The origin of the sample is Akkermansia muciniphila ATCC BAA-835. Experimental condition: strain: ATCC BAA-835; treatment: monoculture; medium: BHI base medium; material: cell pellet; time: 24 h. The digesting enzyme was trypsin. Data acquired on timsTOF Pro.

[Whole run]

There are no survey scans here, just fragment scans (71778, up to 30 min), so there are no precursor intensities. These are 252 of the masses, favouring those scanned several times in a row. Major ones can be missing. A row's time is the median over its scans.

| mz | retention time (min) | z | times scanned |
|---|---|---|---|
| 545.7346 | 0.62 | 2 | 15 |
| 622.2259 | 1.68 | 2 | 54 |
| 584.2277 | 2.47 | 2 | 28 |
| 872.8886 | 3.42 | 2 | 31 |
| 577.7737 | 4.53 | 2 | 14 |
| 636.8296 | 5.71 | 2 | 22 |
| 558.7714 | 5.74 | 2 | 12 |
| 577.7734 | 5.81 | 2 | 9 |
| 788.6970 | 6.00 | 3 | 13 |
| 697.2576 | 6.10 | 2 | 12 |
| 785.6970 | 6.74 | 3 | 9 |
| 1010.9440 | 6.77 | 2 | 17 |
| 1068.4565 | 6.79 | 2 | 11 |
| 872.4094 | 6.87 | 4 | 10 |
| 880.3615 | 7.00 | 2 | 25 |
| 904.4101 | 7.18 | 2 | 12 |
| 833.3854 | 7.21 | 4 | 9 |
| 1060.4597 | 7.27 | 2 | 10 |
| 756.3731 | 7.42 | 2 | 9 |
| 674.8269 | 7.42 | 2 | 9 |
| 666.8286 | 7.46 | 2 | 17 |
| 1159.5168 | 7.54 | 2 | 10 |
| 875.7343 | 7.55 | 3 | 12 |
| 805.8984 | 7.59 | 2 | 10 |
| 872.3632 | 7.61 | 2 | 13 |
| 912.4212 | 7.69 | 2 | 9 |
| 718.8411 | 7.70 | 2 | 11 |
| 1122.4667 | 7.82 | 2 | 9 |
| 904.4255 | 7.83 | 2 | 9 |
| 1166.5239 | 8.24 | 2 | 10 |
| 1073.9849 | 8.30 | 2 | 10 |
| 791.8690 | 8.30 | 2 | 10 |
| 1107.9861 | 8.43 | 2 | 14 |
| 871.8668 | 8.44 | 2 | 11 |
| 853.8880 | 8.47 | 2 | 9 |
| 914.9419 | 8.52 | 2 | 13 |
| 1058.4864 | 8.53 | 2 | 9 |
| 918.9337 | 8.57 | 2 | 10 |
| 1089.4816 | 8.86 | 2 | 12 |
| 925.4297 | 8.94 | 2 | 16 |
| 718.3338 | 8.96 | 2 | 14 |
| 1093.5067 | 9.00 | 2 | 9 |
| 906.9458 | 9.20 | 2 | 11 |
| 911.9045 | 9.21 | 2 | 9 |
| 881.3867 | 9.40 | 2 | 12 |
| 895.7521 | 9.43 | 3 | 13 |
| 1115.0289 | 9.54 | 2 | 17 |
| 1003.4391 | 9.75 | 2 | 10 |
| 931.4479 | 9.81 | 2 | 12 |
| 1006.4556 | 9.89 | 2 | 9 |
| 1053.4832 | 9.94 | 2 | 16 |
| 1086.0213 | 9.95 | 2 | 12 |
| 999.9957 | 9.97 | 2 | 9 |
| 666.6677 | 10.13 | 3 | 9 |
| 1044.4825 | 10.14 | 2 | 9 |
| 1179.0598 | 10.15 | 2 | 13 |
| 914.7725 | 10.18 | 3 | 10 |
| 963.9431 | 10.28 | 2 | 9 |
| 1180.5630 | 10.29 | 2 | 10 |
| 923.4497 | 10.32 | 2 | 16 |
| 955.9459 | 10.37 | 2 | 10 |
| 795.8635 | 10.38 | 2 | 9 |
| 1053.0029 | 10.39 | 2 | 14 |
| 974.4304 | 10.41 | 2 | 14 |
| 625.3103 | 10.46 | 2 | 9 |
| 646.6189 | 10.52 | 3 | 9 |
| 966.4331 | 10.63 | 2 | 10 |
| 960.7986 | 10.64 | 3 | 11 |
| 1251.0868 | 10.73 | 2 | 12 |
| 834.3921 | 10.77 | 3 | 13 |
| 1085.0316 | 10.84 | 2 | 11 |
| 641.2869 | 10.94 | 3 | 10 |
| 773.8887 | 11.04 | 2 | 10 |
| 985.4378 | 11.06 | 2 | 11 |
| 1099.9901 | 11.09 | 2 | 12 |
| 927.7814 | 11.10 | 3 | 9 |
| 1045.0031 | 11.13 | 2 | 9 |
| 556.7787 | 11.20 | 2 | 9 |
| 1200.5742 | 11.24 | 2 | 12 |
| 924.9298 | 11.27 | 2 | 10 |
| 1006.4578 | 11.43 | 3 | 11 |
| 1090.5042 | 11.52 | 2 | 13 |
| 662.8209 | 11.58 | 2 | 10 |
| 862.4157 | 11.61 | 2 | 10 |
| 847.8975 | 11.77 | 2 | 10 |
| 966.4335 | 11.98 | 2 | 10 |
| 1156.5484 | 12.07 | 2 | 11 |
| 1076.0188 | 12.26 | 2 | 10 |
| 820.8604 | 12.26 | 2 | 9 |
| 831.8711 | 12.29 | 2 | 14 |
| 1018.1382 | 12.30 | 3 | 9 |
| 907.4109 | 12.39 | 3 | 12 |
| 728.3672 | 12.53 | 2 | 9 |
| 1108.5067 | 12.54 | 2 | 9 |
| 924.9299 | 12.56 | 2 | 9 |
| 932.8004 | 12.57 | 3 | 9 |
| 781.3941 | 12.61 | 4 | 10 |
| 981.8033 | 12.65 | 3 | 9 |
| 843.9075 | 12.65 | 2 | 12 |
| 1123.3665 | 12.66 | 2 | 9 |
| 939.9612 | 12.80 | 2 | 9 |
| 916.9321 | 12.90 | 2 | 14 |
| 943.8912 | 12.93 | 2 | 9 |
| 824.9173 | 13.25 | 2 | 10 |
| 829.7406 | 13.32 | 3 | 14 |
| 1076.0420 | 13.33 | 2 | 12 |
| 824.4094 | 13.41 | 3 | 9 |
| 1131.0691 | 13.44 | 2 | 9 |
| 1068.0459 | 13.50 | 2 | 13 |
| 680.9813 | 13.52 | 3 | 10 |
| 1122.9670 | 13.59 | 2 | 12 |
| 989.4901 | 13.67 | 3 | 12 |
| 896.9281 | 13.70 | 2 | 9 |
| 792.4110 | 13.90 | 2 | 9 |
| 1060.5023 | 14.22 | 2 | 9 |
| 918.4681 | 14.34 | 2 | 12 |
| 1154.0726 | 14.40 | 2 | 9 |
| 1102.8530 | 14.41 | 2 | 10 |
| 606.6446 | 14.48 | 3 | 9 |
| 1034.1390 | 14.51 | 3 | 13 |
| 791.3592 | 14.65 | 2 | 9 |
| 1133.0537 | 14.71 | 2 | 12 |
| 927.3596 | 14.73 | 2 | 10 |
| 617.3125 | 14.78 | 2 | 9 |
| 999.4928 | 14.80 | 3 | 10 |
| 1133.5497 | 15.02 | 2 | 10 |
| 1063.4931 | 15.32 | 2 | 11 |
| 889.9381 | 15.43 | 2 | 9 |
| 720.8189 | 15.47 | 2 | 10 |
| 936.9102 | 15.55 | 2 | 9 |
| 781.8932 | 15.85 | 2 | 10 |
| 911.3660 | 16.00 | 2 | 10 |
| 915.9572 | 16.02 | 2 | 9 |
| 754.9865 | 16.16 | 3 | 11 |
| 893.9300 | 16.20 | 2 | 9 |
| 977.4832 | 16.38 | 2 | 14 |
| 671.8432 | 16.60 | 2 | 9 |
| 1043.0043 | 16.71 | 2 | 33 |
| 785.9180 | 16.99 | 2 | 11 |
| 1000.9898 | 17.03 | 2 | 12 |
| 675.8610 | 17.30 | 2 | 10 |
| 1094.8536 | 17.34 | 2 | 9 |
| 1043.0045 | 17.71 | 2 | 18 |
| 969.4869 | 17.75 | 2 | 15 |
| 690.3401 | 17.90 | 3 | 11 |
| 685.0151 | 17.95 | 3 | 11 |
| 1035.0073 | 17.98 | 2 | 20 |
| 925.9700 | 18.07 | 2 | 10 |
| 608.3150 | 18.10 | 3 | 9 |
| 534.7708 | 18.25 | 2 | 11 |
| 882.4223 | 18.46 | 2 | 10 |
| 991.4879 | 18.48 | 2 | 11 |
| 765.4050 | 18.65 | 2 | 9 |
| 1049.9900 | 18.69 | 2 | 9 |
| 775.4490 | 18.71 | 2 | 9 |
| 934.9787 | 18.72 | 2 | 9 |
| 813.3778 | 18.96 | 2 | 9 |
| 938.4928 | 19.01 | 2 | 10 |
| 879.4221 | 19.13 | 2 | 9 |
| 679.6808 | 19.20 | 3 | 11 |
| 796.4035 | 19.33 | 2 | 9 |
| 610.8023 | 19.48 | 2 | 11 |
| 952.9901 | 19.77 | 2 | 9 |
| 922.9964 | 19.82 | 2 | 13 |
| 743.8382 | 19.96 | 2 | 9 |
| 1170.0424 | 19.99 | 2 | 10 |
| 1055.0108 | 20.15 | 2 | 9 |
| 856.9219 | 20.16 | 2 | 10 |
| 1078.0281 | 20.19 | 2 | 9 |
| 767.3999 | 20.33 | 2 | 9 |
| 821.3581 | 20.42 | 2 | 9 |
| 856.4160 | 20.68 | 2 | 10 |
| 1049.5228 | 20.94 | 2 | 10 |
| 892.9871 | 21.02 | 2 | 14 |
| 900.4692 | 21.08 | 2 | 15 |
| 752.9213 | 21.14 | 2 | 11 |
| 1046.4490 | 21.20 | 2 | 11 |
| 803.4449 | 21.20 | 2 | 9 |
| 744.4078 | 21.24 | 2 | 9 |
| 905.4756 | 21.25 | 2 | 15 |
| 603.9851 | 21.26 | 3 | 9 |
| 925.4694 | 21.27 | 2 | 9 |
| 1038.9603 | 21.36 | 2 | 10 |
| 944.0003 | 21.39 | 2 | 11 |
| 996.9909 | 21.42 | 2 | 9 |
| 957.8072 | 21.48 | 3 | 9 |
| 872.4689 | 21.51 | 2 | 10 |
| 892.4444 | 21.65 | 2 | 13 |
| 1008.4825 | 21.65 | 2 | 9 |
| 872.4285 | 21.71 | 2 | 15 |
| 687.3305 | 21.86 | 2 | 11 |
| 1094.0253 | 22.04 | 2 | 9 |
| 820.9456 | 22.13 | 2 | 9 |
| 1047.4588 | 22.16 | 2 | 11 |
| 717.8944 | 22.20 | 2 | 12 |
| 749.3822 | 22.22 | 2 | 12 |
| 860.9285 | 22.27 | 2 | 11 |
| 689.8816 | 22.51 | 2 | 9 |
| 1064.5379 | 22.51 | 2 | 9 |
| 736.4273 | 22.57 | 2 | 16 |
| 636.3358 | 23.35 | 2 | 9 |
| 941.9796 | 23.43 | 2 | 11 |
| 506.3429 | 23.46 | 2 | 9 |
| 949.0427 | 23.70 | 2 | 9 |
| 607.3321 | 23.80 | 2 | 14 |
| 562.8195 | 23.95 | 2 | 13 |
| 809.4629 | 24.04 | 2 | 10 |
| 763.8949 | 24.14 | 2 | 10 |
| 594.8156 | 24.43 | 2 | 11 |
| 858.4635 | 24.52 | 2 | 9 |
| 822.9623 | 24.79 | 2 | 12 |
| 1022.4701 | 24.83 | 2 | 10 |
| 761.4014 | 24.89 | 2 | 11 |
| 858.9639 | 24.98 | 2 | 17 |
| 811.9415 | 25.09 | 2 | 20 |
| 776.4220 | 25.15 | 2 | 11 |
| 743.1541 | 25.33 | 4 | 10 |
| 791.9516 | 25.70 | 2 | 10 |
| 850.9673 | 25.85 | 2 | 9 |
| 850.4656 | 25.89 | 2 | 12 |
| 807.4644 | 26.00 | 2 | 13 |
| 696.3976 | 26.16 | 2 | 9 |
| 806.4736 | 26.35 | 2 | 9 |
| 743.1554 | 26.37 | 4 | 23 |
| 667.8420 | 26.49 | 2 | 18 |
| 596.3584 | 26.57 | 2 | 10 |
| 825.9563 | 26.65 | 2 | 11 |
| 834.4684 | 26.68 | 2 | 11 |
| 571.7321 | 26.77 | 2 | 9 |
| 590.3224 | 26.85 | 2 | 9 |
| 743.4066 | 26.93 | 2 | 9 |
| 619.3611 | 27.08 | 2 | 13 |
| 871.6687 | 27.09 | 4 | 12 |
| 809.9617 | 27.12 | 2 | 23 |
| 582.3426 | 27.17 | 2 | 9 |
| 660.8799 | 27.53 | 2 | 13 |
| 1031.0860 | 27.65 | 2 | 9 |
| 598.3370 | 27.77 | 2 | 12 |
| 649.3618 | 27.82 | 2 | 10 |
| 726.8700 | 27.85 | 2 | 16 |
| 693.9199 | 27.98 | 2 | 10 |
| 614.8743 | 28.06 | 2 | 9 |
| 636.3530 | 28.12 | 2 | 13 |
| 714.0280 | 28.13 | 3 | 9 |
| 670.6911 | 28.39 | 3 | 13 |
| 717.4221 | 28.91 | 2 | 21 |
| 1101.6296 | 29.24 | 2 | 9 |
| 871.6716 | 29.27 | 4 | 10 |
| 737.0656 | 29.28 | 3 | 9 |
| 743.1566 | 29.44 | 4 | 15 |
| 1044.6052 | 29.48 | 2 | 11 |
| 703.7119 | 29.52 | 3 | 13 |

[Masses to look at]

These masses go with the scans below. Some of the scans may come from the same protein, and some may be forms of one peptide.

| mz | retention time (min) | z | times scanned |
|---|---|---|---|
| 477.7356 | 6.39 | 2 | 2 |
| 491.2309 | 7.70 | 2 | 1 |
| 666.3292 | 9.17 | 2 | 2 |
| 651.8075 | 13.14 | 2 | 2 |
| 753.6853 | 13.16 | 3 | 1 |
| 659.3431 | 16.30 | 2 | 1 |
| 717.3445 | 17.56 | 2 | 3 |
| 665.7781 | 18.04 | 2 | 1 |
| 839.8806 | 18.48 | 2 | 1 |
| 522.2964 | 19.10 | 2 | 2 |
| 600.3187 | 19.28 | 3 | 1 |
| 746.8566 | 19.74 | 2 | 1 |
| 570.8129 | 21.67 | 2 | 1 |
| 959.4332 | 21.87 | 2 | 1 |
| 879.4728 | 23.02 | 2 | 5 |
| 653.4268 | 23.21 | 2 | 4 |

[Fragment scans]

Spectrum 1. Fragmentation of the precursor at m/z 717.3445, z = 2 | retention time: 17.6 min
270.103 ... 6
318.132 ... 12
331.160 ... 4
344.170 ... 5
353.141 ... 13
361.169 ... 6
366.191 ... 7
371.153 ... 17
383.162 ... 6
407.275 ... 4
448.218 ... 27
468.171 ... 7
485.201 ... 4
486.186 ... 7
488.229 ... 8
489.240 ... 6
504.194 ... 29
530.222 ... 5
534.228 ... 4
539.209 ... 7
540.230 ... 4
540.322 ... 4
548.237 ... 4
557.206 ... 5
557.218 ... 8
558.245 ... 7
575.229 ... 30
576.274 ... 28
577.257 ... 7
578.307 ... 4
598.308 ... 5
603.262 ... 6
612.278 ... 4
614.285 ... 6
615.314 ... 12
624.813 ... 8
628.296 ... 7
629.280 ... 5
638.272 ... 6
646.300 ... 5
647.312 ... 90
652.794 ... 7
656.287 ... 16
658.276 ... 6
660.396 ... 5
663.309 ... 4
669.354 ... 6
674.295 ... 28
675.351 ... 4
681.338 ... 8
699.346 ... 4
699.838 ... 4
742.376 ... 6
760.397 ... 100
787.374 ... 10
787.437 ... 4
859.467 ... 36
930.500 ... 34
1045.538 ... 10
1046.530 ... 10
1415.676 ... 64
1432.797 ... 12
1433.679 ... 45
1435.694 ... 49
Leading candidate: ADTTDAVLAQWDK (very strong)
From: MazG family protein (Amuc_0571, B2UPD1)
Fragment matches: 371.153 = b4-H2O, 448.218 = y3, 486.186 = b5-H2O, 504.194 = b5, 557.218 = b6-H2O, 575.229 = b6, 576.274 = y4, 615.314 = y11-H2O++, 646.300 = a7, 647.312 = y5, 656.287 = b7-H2O, 674.295 = b7, 742.376 = y6-H2O, 760.397 = y6, 787.374 = b8, 859.467 = y7, 930.500 = y8, 1045.538 = y9, 1433.679 = precursor

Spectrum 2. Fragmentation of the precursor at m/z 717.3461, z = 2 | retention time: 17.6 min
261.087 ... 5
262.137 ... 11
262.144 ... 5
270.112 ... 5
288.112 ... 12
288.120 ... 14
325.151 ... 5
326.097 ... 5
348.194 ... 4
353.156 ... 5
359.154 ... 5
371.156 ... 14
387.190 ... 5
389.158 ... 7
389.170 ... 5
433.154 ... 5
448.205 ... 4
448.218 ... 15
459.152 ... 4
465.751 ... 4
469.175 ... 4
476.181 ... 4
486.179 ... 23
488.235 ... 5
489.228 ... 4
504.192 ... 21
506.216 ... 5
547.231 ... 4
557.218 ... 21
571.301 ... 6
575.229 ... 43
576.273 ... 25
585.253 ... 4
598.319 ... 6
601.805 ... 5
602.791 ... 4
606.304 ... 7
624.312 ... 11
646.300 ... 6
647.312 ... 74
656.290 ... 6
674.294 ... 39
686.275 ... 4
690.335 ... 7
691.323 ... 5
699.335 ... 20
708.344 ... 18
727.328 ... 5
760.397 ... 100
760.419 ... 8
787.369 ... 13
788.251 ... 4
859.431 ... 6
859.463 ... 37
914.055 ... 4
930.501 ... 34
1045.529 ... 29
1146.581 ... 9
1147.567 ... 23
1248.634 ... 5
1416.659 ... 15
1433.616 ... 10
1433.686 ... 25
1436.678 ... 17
The same precursor as scan 1 and at about the same time. The peaks in common include that scan's b8, y3, y4, y5, y6, y7, y8 and y9.
Leading candidate: ADTTDAVLAQWDK (very strong)
From: MazG family protein (Amuc_0571, B2UPD1)
Fragment matches: 262.137 = y2, 270.112 = b3-H2O, 288.120 = b3, 371.156 = b4-H2O, 389.170 = b4, 433.154 = DTTD internal, 448.218 = y3, 465.751 = y8++, 486.179 = b5-H2O, 504.192 = b5, 547.231 = a6, 557.218 = b6-H2O, 575.229 = b6, 576.273 = y4, 624.312 = y11++, 646.300 = a7, 647.312 = y5, 656.290 = b7-H2O, 674.294 = b7, 708.344 = precursor-H2O++, 760.397 = y6, 787.369 = b8, 859.463 = y7, 930.501 = y8, 1045.529 = y9, 1146.581 = y10, 1433.686 = precursor

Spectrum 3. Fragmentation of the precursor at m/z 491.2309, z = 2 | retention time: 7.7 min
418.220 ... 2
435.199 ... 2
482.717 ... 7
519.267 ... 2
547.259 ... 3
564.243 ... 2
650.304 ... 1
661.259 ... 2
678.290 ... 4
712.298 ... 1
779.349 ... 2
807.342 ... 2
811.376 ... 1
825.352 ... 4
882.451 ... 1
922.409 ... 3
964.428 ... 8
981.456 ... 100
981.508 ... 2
Leading candidate: RFNEMER (very strong)
From: MazG family protein (Amuc_0571, B2UPD1)
Fragment matches: 418.220 = b3, 435.199 = y3, 482.717 = precursor-NH3++, 519.267 = a4, 547.259 = b4, 564.243 = y4, 661.259 = y5-NH3, 779.349 = a6, 807.342 = b6, 825.352 = y6, 981.456 = precursor

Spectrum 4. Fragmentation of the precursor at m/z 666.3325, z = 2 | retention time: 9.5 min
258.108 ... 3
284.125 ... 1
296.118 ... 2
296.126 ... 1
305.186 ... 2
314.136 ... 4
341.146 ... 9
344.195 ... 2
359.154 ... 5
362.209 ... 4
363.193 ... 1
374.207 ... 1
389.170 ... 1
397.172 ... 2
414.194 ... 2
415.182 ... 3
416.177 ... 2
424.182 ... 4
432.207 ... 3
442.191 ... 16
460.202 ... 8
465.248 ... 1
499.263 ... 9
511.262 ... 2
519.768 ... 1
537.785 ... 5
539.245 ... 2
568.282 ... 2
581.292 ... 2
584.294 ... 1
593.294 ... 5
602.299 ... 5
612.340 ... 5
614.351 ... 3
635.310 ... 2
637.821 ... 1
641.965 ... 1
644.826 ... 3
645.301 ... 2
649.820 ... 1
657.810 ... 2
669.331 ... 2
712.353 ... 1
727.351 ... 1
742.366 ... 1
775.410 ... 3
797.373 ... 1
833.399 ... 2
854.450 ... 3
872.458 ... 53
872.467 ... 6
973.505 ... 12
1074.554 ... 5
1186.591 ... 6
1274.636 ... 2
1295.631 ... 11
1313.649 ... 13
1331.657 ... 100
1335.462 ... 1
Leading candidate: GAETTPYLHGTGK (very strong)
From: MazG family protein (Amuc_0571, B2UPD1)
Fragment matches: 258.108 = b3, 305.186 = y3, 341.146 = b4-H2O, 344.195 = y4-H2O, 359.154 = b4, 374.207 = PYL internal, 432.207 = a5, 442.191 = b5-H2O, 460.202 = b5, 499.263 = y5, 511.262 = PYLH internal, 537.785 = y10++, 539.245 = b6-H2O, 568.282 = PYLHG internal, 593.294 = y11-H2O++, 602.299 = y11++, 612.340 = y6, 637.821 = y12++, 657.810 = precursor-NH3++, 669.331 = PYLHGT internal, 775.410 = y7, 833.399 = b8, 854.450 = y8-H2O, 872.458 = y8, 973.505 = y9, 1074.554 = y10, 1274.636 = y12, 1331.657 = precursor

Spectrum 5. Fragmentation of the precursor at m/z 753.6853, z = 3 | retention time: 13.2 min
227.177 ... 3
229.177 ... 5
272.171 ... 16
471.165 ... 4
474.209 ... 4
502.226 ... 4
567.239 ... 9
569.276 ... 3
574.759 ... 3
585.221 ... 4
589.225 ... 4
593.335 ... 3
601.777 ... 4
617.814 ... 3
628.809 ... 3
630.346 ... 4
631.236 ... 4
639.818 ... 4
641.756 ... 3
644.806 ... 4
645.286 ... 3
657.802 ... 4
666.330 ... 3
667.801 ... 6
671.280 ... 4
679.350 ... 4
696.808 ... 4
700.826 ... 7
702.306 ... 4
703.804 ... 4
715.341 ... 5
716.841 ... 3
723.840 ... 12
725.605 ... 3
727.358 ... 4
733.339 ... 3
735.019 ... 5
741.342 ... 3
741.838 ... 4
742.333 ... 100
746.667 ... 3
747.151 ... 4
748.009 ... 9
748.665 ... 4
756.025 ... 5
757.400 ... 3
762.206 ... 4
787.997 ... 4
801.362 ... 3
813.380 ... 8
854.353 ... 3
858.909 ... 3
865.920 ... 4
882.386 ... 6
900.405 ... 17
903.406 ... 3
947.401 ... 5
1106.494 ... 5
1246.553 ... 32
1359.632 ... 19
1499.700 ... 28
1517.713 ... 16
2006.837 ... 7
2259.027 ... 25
Leading candidate: VKEETAEC(+57.02)GEILSAPEEDPR (strong)
From: MazG family protein (Amuc_0571, B2UPD1)
Fragment matches: 227.177 = IL internal, 272.171 = y2, 474.209 = b8++, 567.239 = b10++, 645.286 = y5, 715.341 = b13-NH3++, 723.840 = b13++, 742.333 = y6, 748.009 = precursor-NH3+++, 801.362 = y14++, 813.380 = y7, 882.386 = y8-H2O, 900.405 = y8, 947.401 = b8, 1246.553 = b11, 1359.632 = b12, 1499.700 = b14-H2O, 1517.713 = b14, 2259.027 = precursor

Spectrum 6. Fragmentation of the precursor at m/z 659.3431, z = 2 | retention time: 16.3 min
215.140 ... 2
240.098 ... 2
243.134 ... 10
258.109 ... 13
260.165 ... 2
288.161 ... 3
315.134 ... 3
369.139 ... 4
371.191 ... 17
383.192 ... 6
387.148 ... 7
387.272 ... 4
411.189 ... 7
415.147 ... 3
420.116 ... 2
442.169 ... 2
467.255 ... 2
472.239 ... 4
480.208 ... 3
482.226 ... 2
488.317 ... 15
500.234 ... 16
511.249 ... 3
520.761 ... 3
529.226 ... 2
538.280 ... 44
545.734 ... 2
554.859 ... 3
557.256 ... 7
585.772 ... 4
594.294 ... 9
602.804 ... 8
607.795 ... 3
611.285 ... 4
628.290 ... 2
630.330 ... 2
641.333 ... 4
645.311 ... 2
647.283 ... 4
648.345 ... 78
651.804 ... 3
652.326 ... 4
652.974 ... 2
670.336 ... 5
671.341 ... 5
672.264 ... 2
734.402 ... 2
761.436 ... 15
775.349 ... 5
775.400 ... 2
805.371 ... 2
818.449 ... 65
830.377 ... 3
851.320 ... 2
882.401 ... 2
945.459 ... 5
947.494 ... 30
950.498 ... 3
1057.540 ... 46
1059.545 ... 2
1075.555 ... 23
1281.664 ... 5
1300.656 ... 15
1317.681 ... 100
Leading candidate: LEQEGIC(+57.02)TVLR (weak); or LEQEGLC(+57.02)TVLR (weak)
Mass alone cannot separate the I and L versions.
From: Acyltransferase 3 (Amuc_2098, B2UPM9)
Fragment matches (top candidate): 215.140 = a2, 240.098 = EQ-H2O internal, 243.134 = b2, 258.109 = EQ internal, 369.139 = EQE-H2O internal, 371.191 = b3, 387.148 = EQE internal, 387.272 = y3, 472.239 = a4, 482.226 = b4-H2O, 488.317 = y4, 500.234 = b4, 538.280 = y9++, 557.256 = b5, 594.294 = y10-NH3++, 602.804 = y10++, 630.330 = y5-H2O, 648.345 = y5, 652.326 = b6-H2O, 670.336 = b6, 761.436 = y6, 818.449 = y7, 830.377 = b7, 947.494 = y8, 1057.540 = y9-H2O, 1075.555 = y9, 1317.681 = precursor

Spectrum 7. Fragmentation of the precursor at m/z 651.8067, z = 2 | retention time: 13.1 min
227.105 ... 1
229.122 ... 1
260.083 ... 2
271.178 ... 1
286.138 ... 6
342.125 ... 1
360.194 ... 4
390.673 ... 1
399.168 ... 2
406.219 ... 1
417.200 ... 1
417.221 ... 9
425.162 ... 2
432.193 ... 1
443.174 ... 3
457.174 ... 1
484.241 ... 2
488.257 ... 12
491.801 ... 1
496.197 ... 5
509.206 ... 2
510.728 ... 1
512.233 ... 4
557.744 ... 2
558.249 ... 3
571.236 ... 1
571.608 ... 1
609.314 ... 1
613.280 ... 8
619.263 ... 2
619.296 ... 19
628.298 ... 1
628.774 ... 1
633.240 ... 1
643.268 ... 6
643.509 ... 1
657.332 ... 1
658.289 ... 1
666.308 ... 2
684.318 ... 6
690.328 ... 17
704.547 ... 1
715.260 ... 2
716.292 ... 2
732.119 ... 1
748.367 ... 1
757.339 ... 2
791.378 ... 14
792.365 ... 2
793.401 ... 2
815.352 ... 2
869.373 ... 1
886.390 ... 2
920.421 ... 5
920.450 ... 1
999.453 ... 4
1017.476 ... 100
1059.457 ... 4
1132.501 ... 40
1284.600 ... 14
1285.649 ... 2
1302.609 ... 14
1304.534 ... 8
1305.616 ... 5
Leading candidate: GIDPETAMAGANR (very strong)
From: MazG family protein (Amuc_0571, B2UPD1)
Fragment matches: 286.138 = b3, 360.194 = y3, 417.221 = y4, 443.174 = DPET internal, 484.241 = a5, 488.257 = y5, 512.233 = b5, 557.744 = y11-H2O++, 558.249 = y11-H2O++ isotope, 613.280 = b6, 619.296 = y6, 666.308 = b7-H2O, 684.318 = b7, 690.328 = y7, 791.378 = y8, 815.352 = b8, 886.390 = b9, 920.421 = y9, 999.453 = y10-H2O, 1017.476 = y10, 1132.501 = y11, 1302.609 = precursor

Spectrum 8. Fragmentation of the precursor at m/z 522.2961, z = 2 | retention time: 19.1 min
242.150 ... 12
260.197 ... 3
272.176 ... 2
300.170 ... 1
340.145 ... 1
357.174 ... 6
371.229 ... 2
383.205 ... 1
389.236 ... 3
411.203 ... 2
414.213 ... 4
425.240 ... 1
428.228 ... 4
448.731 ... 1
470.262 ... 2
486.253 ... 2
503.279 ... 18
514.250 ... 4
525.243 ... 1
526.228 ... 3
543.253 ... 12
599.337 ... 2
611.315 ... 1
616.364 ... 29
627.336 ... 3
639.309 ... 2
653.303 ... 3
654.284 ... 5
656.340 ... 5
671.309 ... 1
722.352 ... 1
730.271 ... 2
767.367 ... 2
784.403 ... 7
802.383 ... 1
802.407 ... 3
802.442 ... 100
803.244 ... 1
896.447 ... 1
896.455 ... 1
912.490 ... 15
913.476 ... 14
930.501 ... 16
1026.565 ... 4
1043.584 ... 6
Leading candidate: LQWLNEIK (very strong)
From: Uncharacterized protein (Amuc_1054, B2UQZ5)
Fragment matches: 242.150 = b2, 260.197 = y2, 300.170 = y5-NH3++, 357.174 = LNE internal, 371.229 = y3-H2O, 389.236 = y3, 411.203 = b3-NH3, 414.213 = WLN internal, 428.228 = b3, 470.262 = LNEI internal, 486.253 = y4-NH3, 503.279 = y4, 543.253 = WLNE internal, 599.337 = y5-NH3, 616.364 = y5, 767.367 = b6-NH3, 784.403 = b6, 802.442 = y6, 912.490 = y7-H2O, 913.476 = y7-NH3, 930.501 = y7, 1043.584 = precursor

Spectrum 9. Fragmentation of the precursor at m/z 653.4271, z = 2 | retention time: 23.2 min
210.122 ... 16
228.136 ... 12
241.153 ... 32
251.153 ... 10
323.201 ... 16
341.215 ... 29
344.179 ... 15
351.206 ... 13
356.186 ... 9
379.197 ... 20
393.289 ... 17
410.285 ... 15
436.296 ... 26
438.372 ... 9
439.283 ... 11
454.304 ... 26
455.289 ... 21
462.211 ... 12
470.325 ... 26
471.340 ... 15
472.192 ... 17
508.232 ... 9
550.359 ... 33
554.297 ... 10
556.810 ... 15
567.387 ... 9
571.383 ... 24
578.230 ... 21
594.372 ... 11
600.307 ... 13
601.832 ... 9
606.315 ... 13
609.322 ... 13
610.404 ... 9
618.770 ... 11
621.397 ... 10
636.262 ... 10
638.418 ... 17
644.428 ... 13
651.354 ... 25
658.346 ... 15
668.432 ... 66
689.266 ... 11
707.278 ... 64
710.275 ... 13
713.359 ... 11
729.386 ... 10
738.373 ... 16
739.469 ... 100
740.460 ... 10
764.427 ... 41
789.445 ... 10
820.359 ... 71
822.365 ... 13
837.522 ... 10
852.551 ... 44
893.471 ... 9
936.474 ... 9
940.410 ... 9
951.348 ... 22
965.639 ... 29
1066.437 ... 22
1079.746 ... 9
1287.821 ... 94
Leading candidate: QVILLAPTPLIK (very strong)
From: Acyltransferase 3 (Amuc_2098, B2UPM9)
Fragment matches: 210.122 = b2-H2O, 228.136 = b2, 323.201 = b3-H2O, 341.215 = b3, 436.296 = b4-H2O, 454.304 = b4, 470.325 = y4, 550.359 = b5-NH3, 567.387 = b5, 571.383 = y5, 621.397 = b6-NH3, 638.418 = b6, 644.428 = precursor-H2O++, 668.432 = y6, 739.469 = y7, 852.551 = y8, 965.639 = y9

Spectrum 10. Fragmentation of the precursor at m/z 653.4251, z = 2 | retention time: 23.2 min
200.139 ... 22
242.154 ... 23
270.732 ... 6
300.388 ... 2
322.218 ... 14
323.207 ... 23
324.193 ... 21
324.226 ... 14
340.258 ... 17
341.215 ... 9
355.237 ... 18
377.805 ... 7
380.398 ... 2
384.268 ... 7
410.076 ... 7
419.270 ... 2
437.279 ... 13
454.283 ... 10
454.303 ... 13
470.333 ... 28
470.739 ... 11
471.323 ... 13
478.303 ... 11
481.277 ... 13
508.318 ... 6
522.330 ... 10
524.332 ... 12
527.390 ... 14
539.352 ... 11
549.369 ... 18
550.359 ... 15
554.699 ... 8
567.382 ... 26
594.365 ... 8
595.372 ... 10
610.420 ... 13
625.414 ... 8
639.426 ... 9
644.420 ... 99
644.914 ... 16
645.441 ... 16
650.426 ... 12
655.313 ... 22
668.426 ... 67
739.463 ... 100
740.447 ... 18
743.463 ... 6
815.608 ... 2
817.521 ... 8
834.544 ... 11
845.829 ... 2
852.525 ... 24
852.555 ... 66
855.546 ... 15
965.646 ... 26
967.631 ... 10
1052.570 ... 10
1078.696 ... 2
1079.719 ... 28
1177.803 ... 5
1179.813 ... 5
The same precursor as scan 9 and at about the same time. Recurring here: that scan's b3, b4, b5, y4, y6, y7, y8 and y9.
Leading candidate: QVILLAPTPLIK (very strong)
From: Acyltransferase 3 (Amuc_2098, B2UPM9)
Fragment matches: 200.139 = a2, 323.207 = b3-H2O, 324.193 = b3-NH3, 324.226 = PLI internal, 340.258 = ILL internal, 341.215 = b3, 437.279 = b4-NH3, 454.303 = b4, 470.333 = y4, 522.330 = PTPLI internal, 549.369 = b5-H2O, 550.359 = b5-NH3, 567.382 = b5, 644.420 = precursor-H2O++, 644.914 = precursor-NH3++, 650.426 = y6-H2O, 668.426 = y6, 739.463 = y7, 834.544 = y8-H2O, 852.555 = y8, 965.646 = y9, 1177.803 = y11

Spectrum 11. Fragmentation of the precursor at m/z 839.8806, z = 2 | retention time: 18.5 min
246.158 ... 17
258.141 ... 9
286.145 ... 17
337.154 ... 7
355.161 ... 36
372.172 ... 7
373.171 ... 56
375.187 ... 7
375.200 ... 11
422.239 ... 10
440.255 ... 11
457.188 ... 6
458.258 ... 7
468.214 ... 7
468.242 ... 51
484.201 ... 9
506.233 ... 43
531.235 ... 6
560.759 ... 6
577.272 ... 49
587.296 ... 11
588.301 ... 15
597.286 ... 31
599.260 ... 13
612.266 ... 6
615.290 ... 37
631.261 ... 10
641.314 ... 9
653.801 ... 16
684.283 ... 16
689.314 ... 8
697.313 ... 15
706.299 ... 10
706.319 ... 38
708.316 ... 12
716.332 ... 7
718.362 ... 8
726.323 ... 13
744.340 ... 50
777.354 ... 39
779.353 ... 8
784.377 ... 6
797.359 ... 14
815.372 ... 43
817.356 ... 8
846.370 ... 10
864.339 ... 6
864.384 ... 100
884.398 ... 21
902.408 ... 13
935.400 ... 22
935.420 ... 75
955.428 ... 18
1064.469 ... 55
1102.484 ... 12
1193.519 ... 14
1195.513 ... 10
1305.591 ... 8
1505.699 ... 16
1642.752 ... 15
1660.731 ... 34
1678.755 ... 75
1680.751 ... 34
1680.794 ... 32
Leading candidate: DGLSLEEASAEAMEAR (very strong)
From: MazG family protein (Amuc_0571, B2UPD1)
Fragment matches: 246.158 = y2, 258.141 = a3, 286.145 = b3, 355.161 = b4-H2O, 373.171 = b4, 375.200 = y3, 468.214 = y9++, 468.242 = b5-H2O, 506.233 = y4, 577.272 = y5, 597.286 = b6-H2O, 615.290 = b6, 653.801 = y12++, 697.313 = y13++, 706.319 = y6, 726.323 = b7-H2O, 744.340 = b7, 777.354 = y7, 797.359 = b8-H2O, 815.372 = b8, 846.370 = y8-H2O, 864.384 = y8, 884.398 = b9-H2O, 902.408 = b9, 935.420 = y9, 955.428 = b10-H2O, 1064.469 = y10, 1102.484 = b11, 1193.519 = y11, 1678.755 = precursor

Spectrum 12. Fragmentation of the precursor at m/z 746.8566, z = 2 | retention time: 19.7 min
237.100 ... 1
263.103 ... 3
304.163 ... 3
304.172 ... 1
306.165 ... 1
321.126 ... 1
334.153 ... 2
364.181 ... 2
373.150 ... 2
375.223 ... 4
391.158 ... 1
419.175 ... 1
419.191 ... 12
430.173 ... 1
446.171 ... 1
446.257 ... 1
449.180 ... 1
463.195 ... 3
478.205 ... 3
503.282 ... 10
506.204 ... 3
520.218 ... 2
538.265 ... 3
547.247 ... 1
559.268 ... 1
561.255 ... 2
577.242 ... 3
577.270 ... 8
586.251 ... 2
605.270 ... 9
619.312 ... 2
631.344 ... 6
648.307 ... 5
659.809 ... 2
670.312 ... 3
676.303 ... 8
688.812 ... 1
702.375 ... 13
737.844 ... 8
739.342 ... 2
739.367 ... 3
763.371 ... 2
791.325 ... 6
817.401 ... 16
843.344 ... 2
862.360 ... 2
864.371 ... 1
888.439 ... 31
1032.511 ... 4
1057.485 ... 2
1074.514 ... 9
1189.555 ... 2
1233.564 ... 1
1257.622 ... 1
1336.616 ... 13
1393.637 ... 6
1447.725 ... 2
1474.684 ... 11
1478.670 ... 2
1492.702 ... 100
Leading candidate: VGFDWADAQGALDK (very strong)
From: MazG family protein (Amuc_0571, B2UPD1)
Fragment matches: 263.103 = FD internal, 304.163 = b3, 373.150 = DWA internal, 375.223 = y3, 419.191 = b4, 446.257 = y4, 449.180 = FDW internal, 503.282 = y5, 506.204 = GFDW internal, 520.218 = FDWA internal, 605.270 = b5, 631.344 = y6, 659.809 = y12-H2O++, 676.303 = b6, 688.812 = y13-NH3++, 702.375 = y7, 737.844 = precursor-H2O++, 791.325 = b7, 817.401 = y8, 862.360 = b8, 888.439 = y9, 1057.485 = y10-NH3, 1074.514 = y10, 1189.555 = y11, 1336.616 = y12, 1393.637 = y13, 1492.702 = precursor

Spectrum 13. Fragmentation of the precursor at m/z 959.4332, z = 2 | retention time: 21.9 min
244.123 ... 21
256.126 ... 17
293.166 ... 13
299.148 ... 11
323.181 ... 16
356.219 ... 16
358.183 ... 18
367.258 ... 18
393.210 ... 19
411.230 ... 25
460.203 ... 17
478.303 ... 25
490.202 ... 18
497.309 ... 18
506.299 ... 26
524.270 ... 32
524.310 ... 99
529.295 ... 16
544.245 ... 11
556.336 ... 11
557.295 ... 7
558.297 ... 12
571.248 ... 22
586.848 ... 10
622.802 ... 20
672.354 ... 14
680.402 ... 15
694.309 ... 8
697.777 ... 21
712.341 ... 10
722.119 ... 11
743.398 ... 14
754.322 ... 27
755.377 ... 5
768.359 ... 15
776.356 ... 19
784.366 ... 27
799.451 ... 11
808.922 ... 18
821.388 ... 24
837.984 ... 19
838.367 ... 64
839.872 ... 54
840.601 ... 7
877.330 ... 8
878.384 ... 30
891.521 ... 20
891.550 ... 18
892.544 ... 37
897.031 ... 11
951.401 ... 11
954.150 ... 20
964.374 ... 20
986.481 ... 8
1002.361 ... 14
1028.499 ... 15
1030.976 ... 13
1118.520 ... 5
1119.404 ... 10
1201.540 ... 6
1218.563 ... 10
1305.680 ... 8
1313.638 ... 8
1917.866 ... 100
Leading candidate: ELPALPFDASYYC(+57.02)DEK (weak)
From: Acyltransferase 3 (Amuc_2098, B2UPM9), if the peptide is right
Fragment matches: 393.210 = b4-H2O, 411.230 = b4, 506.299 = b5-H2O, 524.310 = b5, 697.777 = y11++, 754.322 = y12++, 838.367 = y14++, 877.330 = y6, 964.374 = y7, 1917.866 = precursor

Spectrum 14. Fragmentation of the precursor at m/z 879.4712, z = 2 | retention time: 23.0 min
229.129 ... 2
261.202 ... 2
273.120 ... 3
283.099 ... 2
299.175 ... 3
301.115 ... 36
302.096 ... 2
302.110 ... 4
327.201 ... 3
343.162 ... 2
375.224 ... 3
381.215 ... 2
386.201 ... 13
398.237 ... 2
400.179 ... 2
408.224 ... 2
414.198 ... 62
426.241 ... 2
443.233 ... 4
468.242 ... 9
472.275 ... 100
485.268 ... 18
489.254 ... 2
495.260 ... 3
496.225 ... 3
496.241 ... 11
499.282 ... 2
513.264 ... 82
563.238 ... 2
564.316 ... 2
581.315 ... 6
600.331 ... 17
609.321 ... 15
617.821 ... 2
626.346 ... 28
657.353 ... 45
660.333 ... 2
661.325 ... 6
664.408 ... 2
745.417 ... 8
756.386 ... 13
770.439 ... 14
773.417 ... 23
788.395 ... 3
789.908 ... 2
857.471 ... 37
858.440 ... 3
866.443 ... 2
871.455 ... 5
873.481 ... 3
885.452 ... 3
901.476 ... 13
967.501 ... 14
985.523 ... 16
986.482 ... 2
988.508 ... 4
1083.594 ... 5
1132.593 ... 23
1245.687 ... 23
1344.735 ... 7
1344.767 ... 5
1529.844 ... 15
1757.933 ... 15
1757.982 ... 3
Leading candidate: DANLVLFQSIGQPDLK (very strong)
From: Uncharacterized protein (Amuc_1054, B2UQZ5)
Fragment matches: 273.120 = a3, 283.099 = b3-H2O, 301.115 = b3, 327.201 = NLV internal, 375.224 = y3, 386.201 = a4, 398.237 = ANLV internal, 414.198 = b4, 472.275 = y4, 485.268 = a5, 495.260 = b5-H2O, 496.241 = b5-NH3, 513.264 = b5, 600.331 = y5, 609.321 = b6-NH3, 626.346 = b6, 657.353 = y6, 745.417 = a7, 756.386 = b7-NH3, 770.439 = y7, 773.417 = b7, 857.471 = y8, 873.481 = a8, 901.476 = b8, 985.523 = y9, 988.508 = b9, 1083.594 = b10-H2O, 1132.593 = y10, 1245.687 = y11, 1757.933 = precursor

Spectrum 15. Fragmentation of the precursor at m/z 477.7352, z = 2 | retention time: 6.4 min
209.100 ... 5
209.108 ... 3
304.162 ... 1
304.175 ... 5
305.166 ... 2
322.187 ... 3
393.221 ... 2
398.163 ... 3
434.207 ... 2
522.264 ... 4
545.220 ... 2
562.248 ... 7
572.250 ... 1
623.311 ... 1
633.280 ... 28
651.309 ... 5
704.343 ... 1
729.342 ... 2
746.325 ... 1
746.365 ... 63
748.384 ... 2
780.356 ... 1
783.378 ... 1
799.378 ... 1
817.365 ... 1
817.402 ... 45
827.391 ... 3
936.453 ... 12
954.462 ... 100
Leading candidate: HALAEEER (very strong)
From: Uncharacterized protein (Amuc_1054, B2UQZ5)
Fragment matches: 209.100 = b2, 304.162 = y2, 304.175 = b3-H2O, 322.187 = b3, 393.221 = b4, 522.264 = b5, 545.220 = y4-NH3, 562.248 = y4, 623.311 = a6, 633.280 = y5, 651.309 = b6, 729.342 = y6-NH3, 746.365 = y6, 780.356 = b7, 817.402 = y7, 954.462 = precursor

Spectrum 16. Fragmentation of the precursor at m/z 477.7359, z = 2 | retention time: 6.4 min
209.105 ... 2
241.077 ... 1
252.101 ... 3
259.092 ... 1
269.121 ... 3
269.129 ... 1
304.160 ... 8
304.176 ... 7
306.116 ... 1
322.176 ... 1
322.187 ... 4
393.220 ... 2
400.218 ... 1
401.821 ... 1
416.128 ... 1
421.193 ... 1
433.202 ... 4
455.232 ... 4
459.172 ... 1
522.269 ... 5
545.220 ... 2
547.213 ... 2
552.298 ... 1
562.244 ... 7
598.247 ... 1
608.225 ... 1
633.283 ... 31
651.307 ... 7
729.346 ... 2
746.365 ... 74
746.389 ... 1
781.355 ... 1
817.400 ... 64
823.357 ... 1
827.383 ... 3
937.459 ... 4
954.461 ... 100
Same precursor as scan 15 and at about the same time. Shared peaks include scan 15's b4, b5, b6, y2, y4, y5, y6 and y7.
Leading candidate: HALAEEER (very strong)
From: Uncharacterized protein (Amuc_1054, B2UQZ5)
Fragment matches: 209.105 = b2, 259.092 = EE internal, 304.160 = y2, 304.176 = b3-H2O, 322.187 = b3, 393.220 = b4, 433.202 = y3, 459.172 = AEEE internal, 522.269 = b5, 545.220 = y4-NH3, 562.244 = y4, 633.283 = y5, 651.307 = b6, 729.346 = y6-NH3, 746.365 = y6, 817.400 = y7, 954.461 = precursor

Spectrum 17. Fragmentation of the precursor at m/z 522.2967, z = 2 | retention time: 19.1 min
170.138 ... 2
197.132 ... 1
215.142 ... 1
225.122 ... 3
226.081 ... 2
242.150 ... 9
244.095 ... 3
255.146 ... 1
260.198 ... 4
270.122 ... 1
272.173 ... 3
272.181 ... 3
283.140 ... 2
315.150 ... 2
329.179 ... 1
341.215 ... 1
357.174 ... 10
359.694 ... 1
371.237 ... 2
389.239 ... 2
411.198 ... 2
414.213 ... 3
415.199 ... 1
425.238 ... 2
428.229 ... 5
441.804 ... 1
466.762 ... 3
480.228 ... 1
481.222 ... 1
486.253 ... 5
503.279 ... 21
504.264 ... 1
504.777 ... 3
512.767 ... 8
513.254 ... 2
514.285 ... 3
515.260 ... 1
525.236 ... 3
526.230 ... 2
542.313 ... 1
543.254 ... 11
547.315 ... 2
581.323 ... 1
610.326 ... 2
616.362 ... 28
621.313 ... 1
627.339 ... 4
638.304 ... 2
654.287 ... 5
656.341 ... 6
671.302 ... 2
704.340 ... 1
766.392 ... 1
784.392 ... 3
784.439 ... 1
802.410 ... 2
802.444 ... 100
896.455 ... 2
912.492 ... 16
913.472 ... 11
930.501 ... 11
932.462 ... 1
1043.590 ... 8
The same precursor as scan 8 and at about the same time. The peaks in common include that scan's b3, b6, y2, y3, y4, y5, y6 and y7.
Leading candidate: LQWLNEIK (very strong)
From: Uncharacterized protein (Amuc_1054, B2UQZ5)
Fragment matches: 225.122 = b2-NH3, 242.150 = b2, 260.198 = y2, 357.174 = LNE internal, 389.239 = y3, 411.198 = b3-NH3, 414.213 = WLN internal, 428.229 = b3, 486.253 = y4-NH3, 503.279 = y4, 543.254 = WLNE internal, 616.362 = y5, 766.392 = b6-H2O, 784.392 = b6, 784.439 = y6-H2O, 802.444 = y6, 912.492 = y7-H2O, 913.472 = y7-NH3, 930.501 = y7, 1043.590 = precursor

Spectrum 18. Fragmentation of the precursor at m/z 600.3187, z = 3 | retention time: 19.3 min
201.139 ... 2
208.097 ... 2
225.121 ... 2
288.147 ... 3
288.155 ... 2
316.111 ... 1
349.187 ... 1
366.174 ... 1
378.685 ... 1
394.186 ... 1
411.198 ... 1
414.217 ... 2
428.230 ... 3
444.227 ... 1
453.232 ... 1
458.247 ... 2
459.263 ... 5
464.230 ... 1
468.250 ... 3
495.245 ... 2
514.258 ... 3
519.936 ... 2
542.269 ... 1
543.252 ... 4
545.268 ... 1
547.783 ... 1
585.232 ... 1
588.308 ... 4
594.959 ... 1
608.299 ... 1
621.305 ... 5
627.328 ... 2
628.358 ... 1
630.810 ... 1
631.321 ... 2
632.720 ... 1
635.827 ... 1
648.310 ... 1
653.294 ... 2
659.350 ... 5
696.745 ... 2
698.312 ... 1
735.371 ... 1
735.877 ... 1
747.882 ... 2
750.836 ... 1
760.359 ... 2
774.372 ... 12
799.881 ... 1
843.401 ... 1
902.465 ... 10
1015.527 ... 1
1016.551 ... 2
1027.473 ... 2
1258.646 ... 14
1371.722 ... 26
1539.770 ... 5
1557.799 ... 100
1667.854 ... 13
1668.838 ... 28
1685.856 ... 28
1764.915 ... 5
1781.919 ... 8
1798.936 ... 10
Against scan 17, this peptide measures about 755.36 Da heavier. Recurring here: that scan's b3. Moved by the same mass: that scan's y4 to 1258.646 (y11 here), y5 to 1371.722 (y12 here), y6 to 1557.799 (y13 here), y7 to 1685.856 (y14 here).
Leading candidate: LQWLNEIKDAEQVGR (very strong)
From: Uncharacterized protein (Amuc_1054, B2UQZ5)
Fragment matches: 225.121 = b2-NH3, 316.111 = DAE internal, 378.685 = y7-H2O++, 411.198 = b3-NH3, 428.230 = b3, 459.263 = y4, 519.936 = y13+++, 542.269 = QWLN internal, 543.252 = WLNE internal, 588.308 = y5, 621.305 = y11-NH3++, 659.350 = y6, 774.372 = y7, 902.465 = y8, 1258.646 = y11, 1371.722 = y12, 1539.770 = y13-H2O, 1557.799 = y13, 1667.854 = y14-H2O, 1668.838 = y14-NH3, 1685.856 = y14, 1798.936 = precursor

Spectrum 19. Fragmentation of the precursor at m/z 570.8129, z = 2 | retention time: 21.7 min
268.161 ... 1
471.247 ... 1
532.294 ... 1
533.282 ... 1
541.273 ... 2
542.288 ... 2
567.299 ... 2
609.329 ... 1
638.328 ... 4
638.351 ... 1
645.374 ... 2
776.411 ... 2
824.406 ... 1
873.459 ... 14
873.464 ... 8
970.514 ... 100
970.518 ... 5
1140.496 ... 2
Leading candidate: GLPPMLQAWK (strong)
From: MazG family protein (Amuc_0571, B2UPD1)
Fragment matches: 268.161 = b3, 532.294 = y4, 645.374 = y5, 776.411 = y6, 873.464 = y7, 970.518 = y8

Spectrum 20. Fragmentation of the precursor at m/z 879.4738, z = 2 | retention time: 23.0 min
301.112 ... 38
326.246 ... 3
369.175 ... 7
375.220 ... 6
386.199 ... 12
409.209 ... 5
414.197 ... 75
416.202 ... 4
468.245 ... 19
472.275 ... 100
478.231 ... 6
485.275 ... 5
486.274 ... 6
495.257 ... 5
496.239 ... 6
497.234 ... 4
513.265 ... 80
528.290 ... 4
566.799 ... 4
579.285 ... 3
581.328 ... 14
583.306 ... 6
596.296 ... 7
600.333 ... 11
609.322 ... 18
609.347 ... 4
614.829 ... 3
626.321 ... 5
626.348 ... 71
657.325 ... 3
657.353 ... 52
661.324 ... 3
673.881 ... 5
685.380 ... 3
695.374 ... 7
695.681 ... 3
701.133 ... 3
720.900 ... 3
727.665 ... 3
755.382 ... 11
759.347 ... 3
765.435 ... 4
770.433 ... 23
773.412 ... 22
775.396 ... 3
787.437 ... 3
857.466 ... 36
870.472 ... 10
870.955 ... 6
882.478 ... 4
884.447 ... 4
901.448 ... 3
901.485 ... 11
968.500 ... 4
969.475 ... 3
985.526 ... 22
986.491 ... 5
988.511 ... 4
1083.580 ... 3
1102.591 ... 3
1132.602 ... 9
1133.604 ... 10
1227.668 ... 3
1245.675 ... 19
Same precursor as scan 14 and at about the same time. Recurring here: that scan's y4, y5, y6, y7, y8, y9, y10 and y11.
Leading candidate: DANLVLFQSIGQPDLK (very strong)
From: Uncharacterized protein (Amuc_1054, B2UQZ5)
Fragment matches: 301.112 = b3, 375.220 = y3, 386.199 = a4, 414.197 = b4, 472.275 = y4, 495.257 = b5-H2O, 496.239 = b5-NH3, 513.265 = b5, 566.799 = y10++, 583.306 = y5-NH3, 600.333 = y5, 609.322 = b6-NH3, 614.829 = y11-NH3++, 626.348 = b6, 657.353 = y6, 720.900 = y13-NH3++, 770.433 = y7, 773.412 = b7, 857.466 = y8, 870.472 = precursor-H2O++, 870.955 = precursor-NH3++, 884.447 = b8-NH3, 901.485 = b8, 968.500 = y9-NH3, 985.526 = y9, 988.511 = b9, 1083.580 = b10-H2O, 1132.602 = y10, 1133.604 = y10 isotope, 1227.668 = y11-H2O, 1245.675 = y11

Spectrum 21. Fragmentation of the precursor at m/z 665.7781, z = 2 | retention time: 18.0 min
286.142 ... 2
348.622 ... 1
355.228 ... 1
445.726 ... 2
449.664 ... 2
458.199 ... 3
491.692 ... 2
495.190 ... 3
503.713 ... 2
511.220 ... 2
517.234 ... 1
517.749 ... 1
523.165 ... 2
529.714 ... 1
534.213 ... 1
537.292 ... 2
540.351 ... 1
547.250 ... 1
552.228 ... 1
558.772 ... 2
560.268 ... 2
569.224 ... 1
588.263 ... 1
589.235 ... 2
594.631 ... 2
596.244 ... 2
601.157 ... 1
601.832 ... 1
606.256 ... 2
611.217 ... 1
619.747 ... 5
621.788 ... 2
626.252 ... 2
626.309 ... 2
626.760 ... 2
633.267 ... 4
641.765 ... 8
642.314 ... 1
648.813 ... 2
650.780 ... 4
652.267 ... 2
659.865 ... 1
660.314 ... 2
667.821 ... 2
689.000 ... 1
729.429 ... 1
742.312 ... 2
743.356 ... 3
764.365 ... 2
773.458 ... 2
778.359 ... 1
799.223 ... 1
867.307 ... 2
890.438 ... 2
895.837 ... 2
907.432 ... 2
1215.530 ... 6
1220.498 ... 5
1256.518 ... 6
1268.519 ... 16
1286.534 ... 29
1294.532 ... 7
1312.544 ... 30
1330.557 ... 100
Leading candidate: unassigned

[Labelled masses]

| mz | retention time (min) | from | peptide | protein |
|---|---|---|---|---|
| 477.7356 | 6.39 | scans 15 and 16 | HALAEEER | Uncharacterized protein (B2UQZ5) |
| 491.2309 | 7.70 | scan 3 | RFNEMER | MazG family protein (B2UPD1) |
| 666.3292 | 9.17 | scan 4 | GAETTPYLHGTGK | MazG family protein (B2UPD1) |
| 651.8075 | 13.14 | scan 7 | GIDPETAMAGANR | MazG family protein (B2UPD1) |
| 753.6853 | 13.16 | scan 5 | VKEETAEC(+57.02)GEILSAPEEDPR | MazG family protein (B2UPD1) |
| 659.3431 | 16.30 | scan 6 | LEQEGIC(+57.02)TVLR (I or L uncertain) | Acyltransferase 3 (B2UPM9) |
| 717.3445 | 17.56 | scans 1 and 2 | ADTTDAVLAQWDK | MazG family protein (B2UPD1) |
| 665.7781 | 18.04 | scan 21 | unknown | - |
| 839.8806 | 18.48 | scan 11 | DGLSLEEASAEAMEAR | MazG family protein (B2UPD1) |
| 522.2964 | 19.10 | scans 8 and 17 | LQWLNEIK | Uncharacterized protein (B2UQZ5) |
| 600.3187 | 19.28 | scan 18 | LQWLNEIKDAEQVGR | Uncharacterized protein (B2UQZ5) |
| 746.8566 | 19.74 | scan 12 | VGFDWADAQGALDK | MazG family protein (B2UPD1) |
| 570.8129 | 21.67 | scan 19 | GLPPMLQAWK | MazG family protein (B2UPD1) |
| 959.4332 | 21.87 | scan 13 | ELPALPFDASYYC(+57.02)DEK (uncertain) | Acyltransferase 3 (B2UPM9), if the peptide is right |
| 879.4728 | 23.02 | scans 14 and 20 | DANLVLFQSIGQPDLK | Uncharacterized protein (B2UQZ5) |
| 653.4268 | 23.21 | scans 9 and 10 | QVILLAPTPLIK | Acyltransferase 3 (B2UPM9) |

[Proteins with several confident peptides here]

- Scans 1, 2, 3, 4, 5, 7, 11, 12 and 19: 8 peptides of MazG family protein (Amuc_0571, B2UPD1). These scans cover residues 116-128, 135-157, 165-198, 218-230, 235-241 and 246-261 of its 269 residues.
- Scans 6, 9 and 10: 2 peptides of Acyltransferase 3 (Amuc_2098, B2UPM9). These scans cover residues 559-570 and 615-625 of its 682 residues. Scan 13 may belong here too.
- Scans 8, 14, 15, 16, 17, 18 and 20: 4 peptides of Uncharacterized protein (Amuc_1054, B2UQZ5). These scans cover residues 98-105, 120-134 and 141-156 of its 249 residues.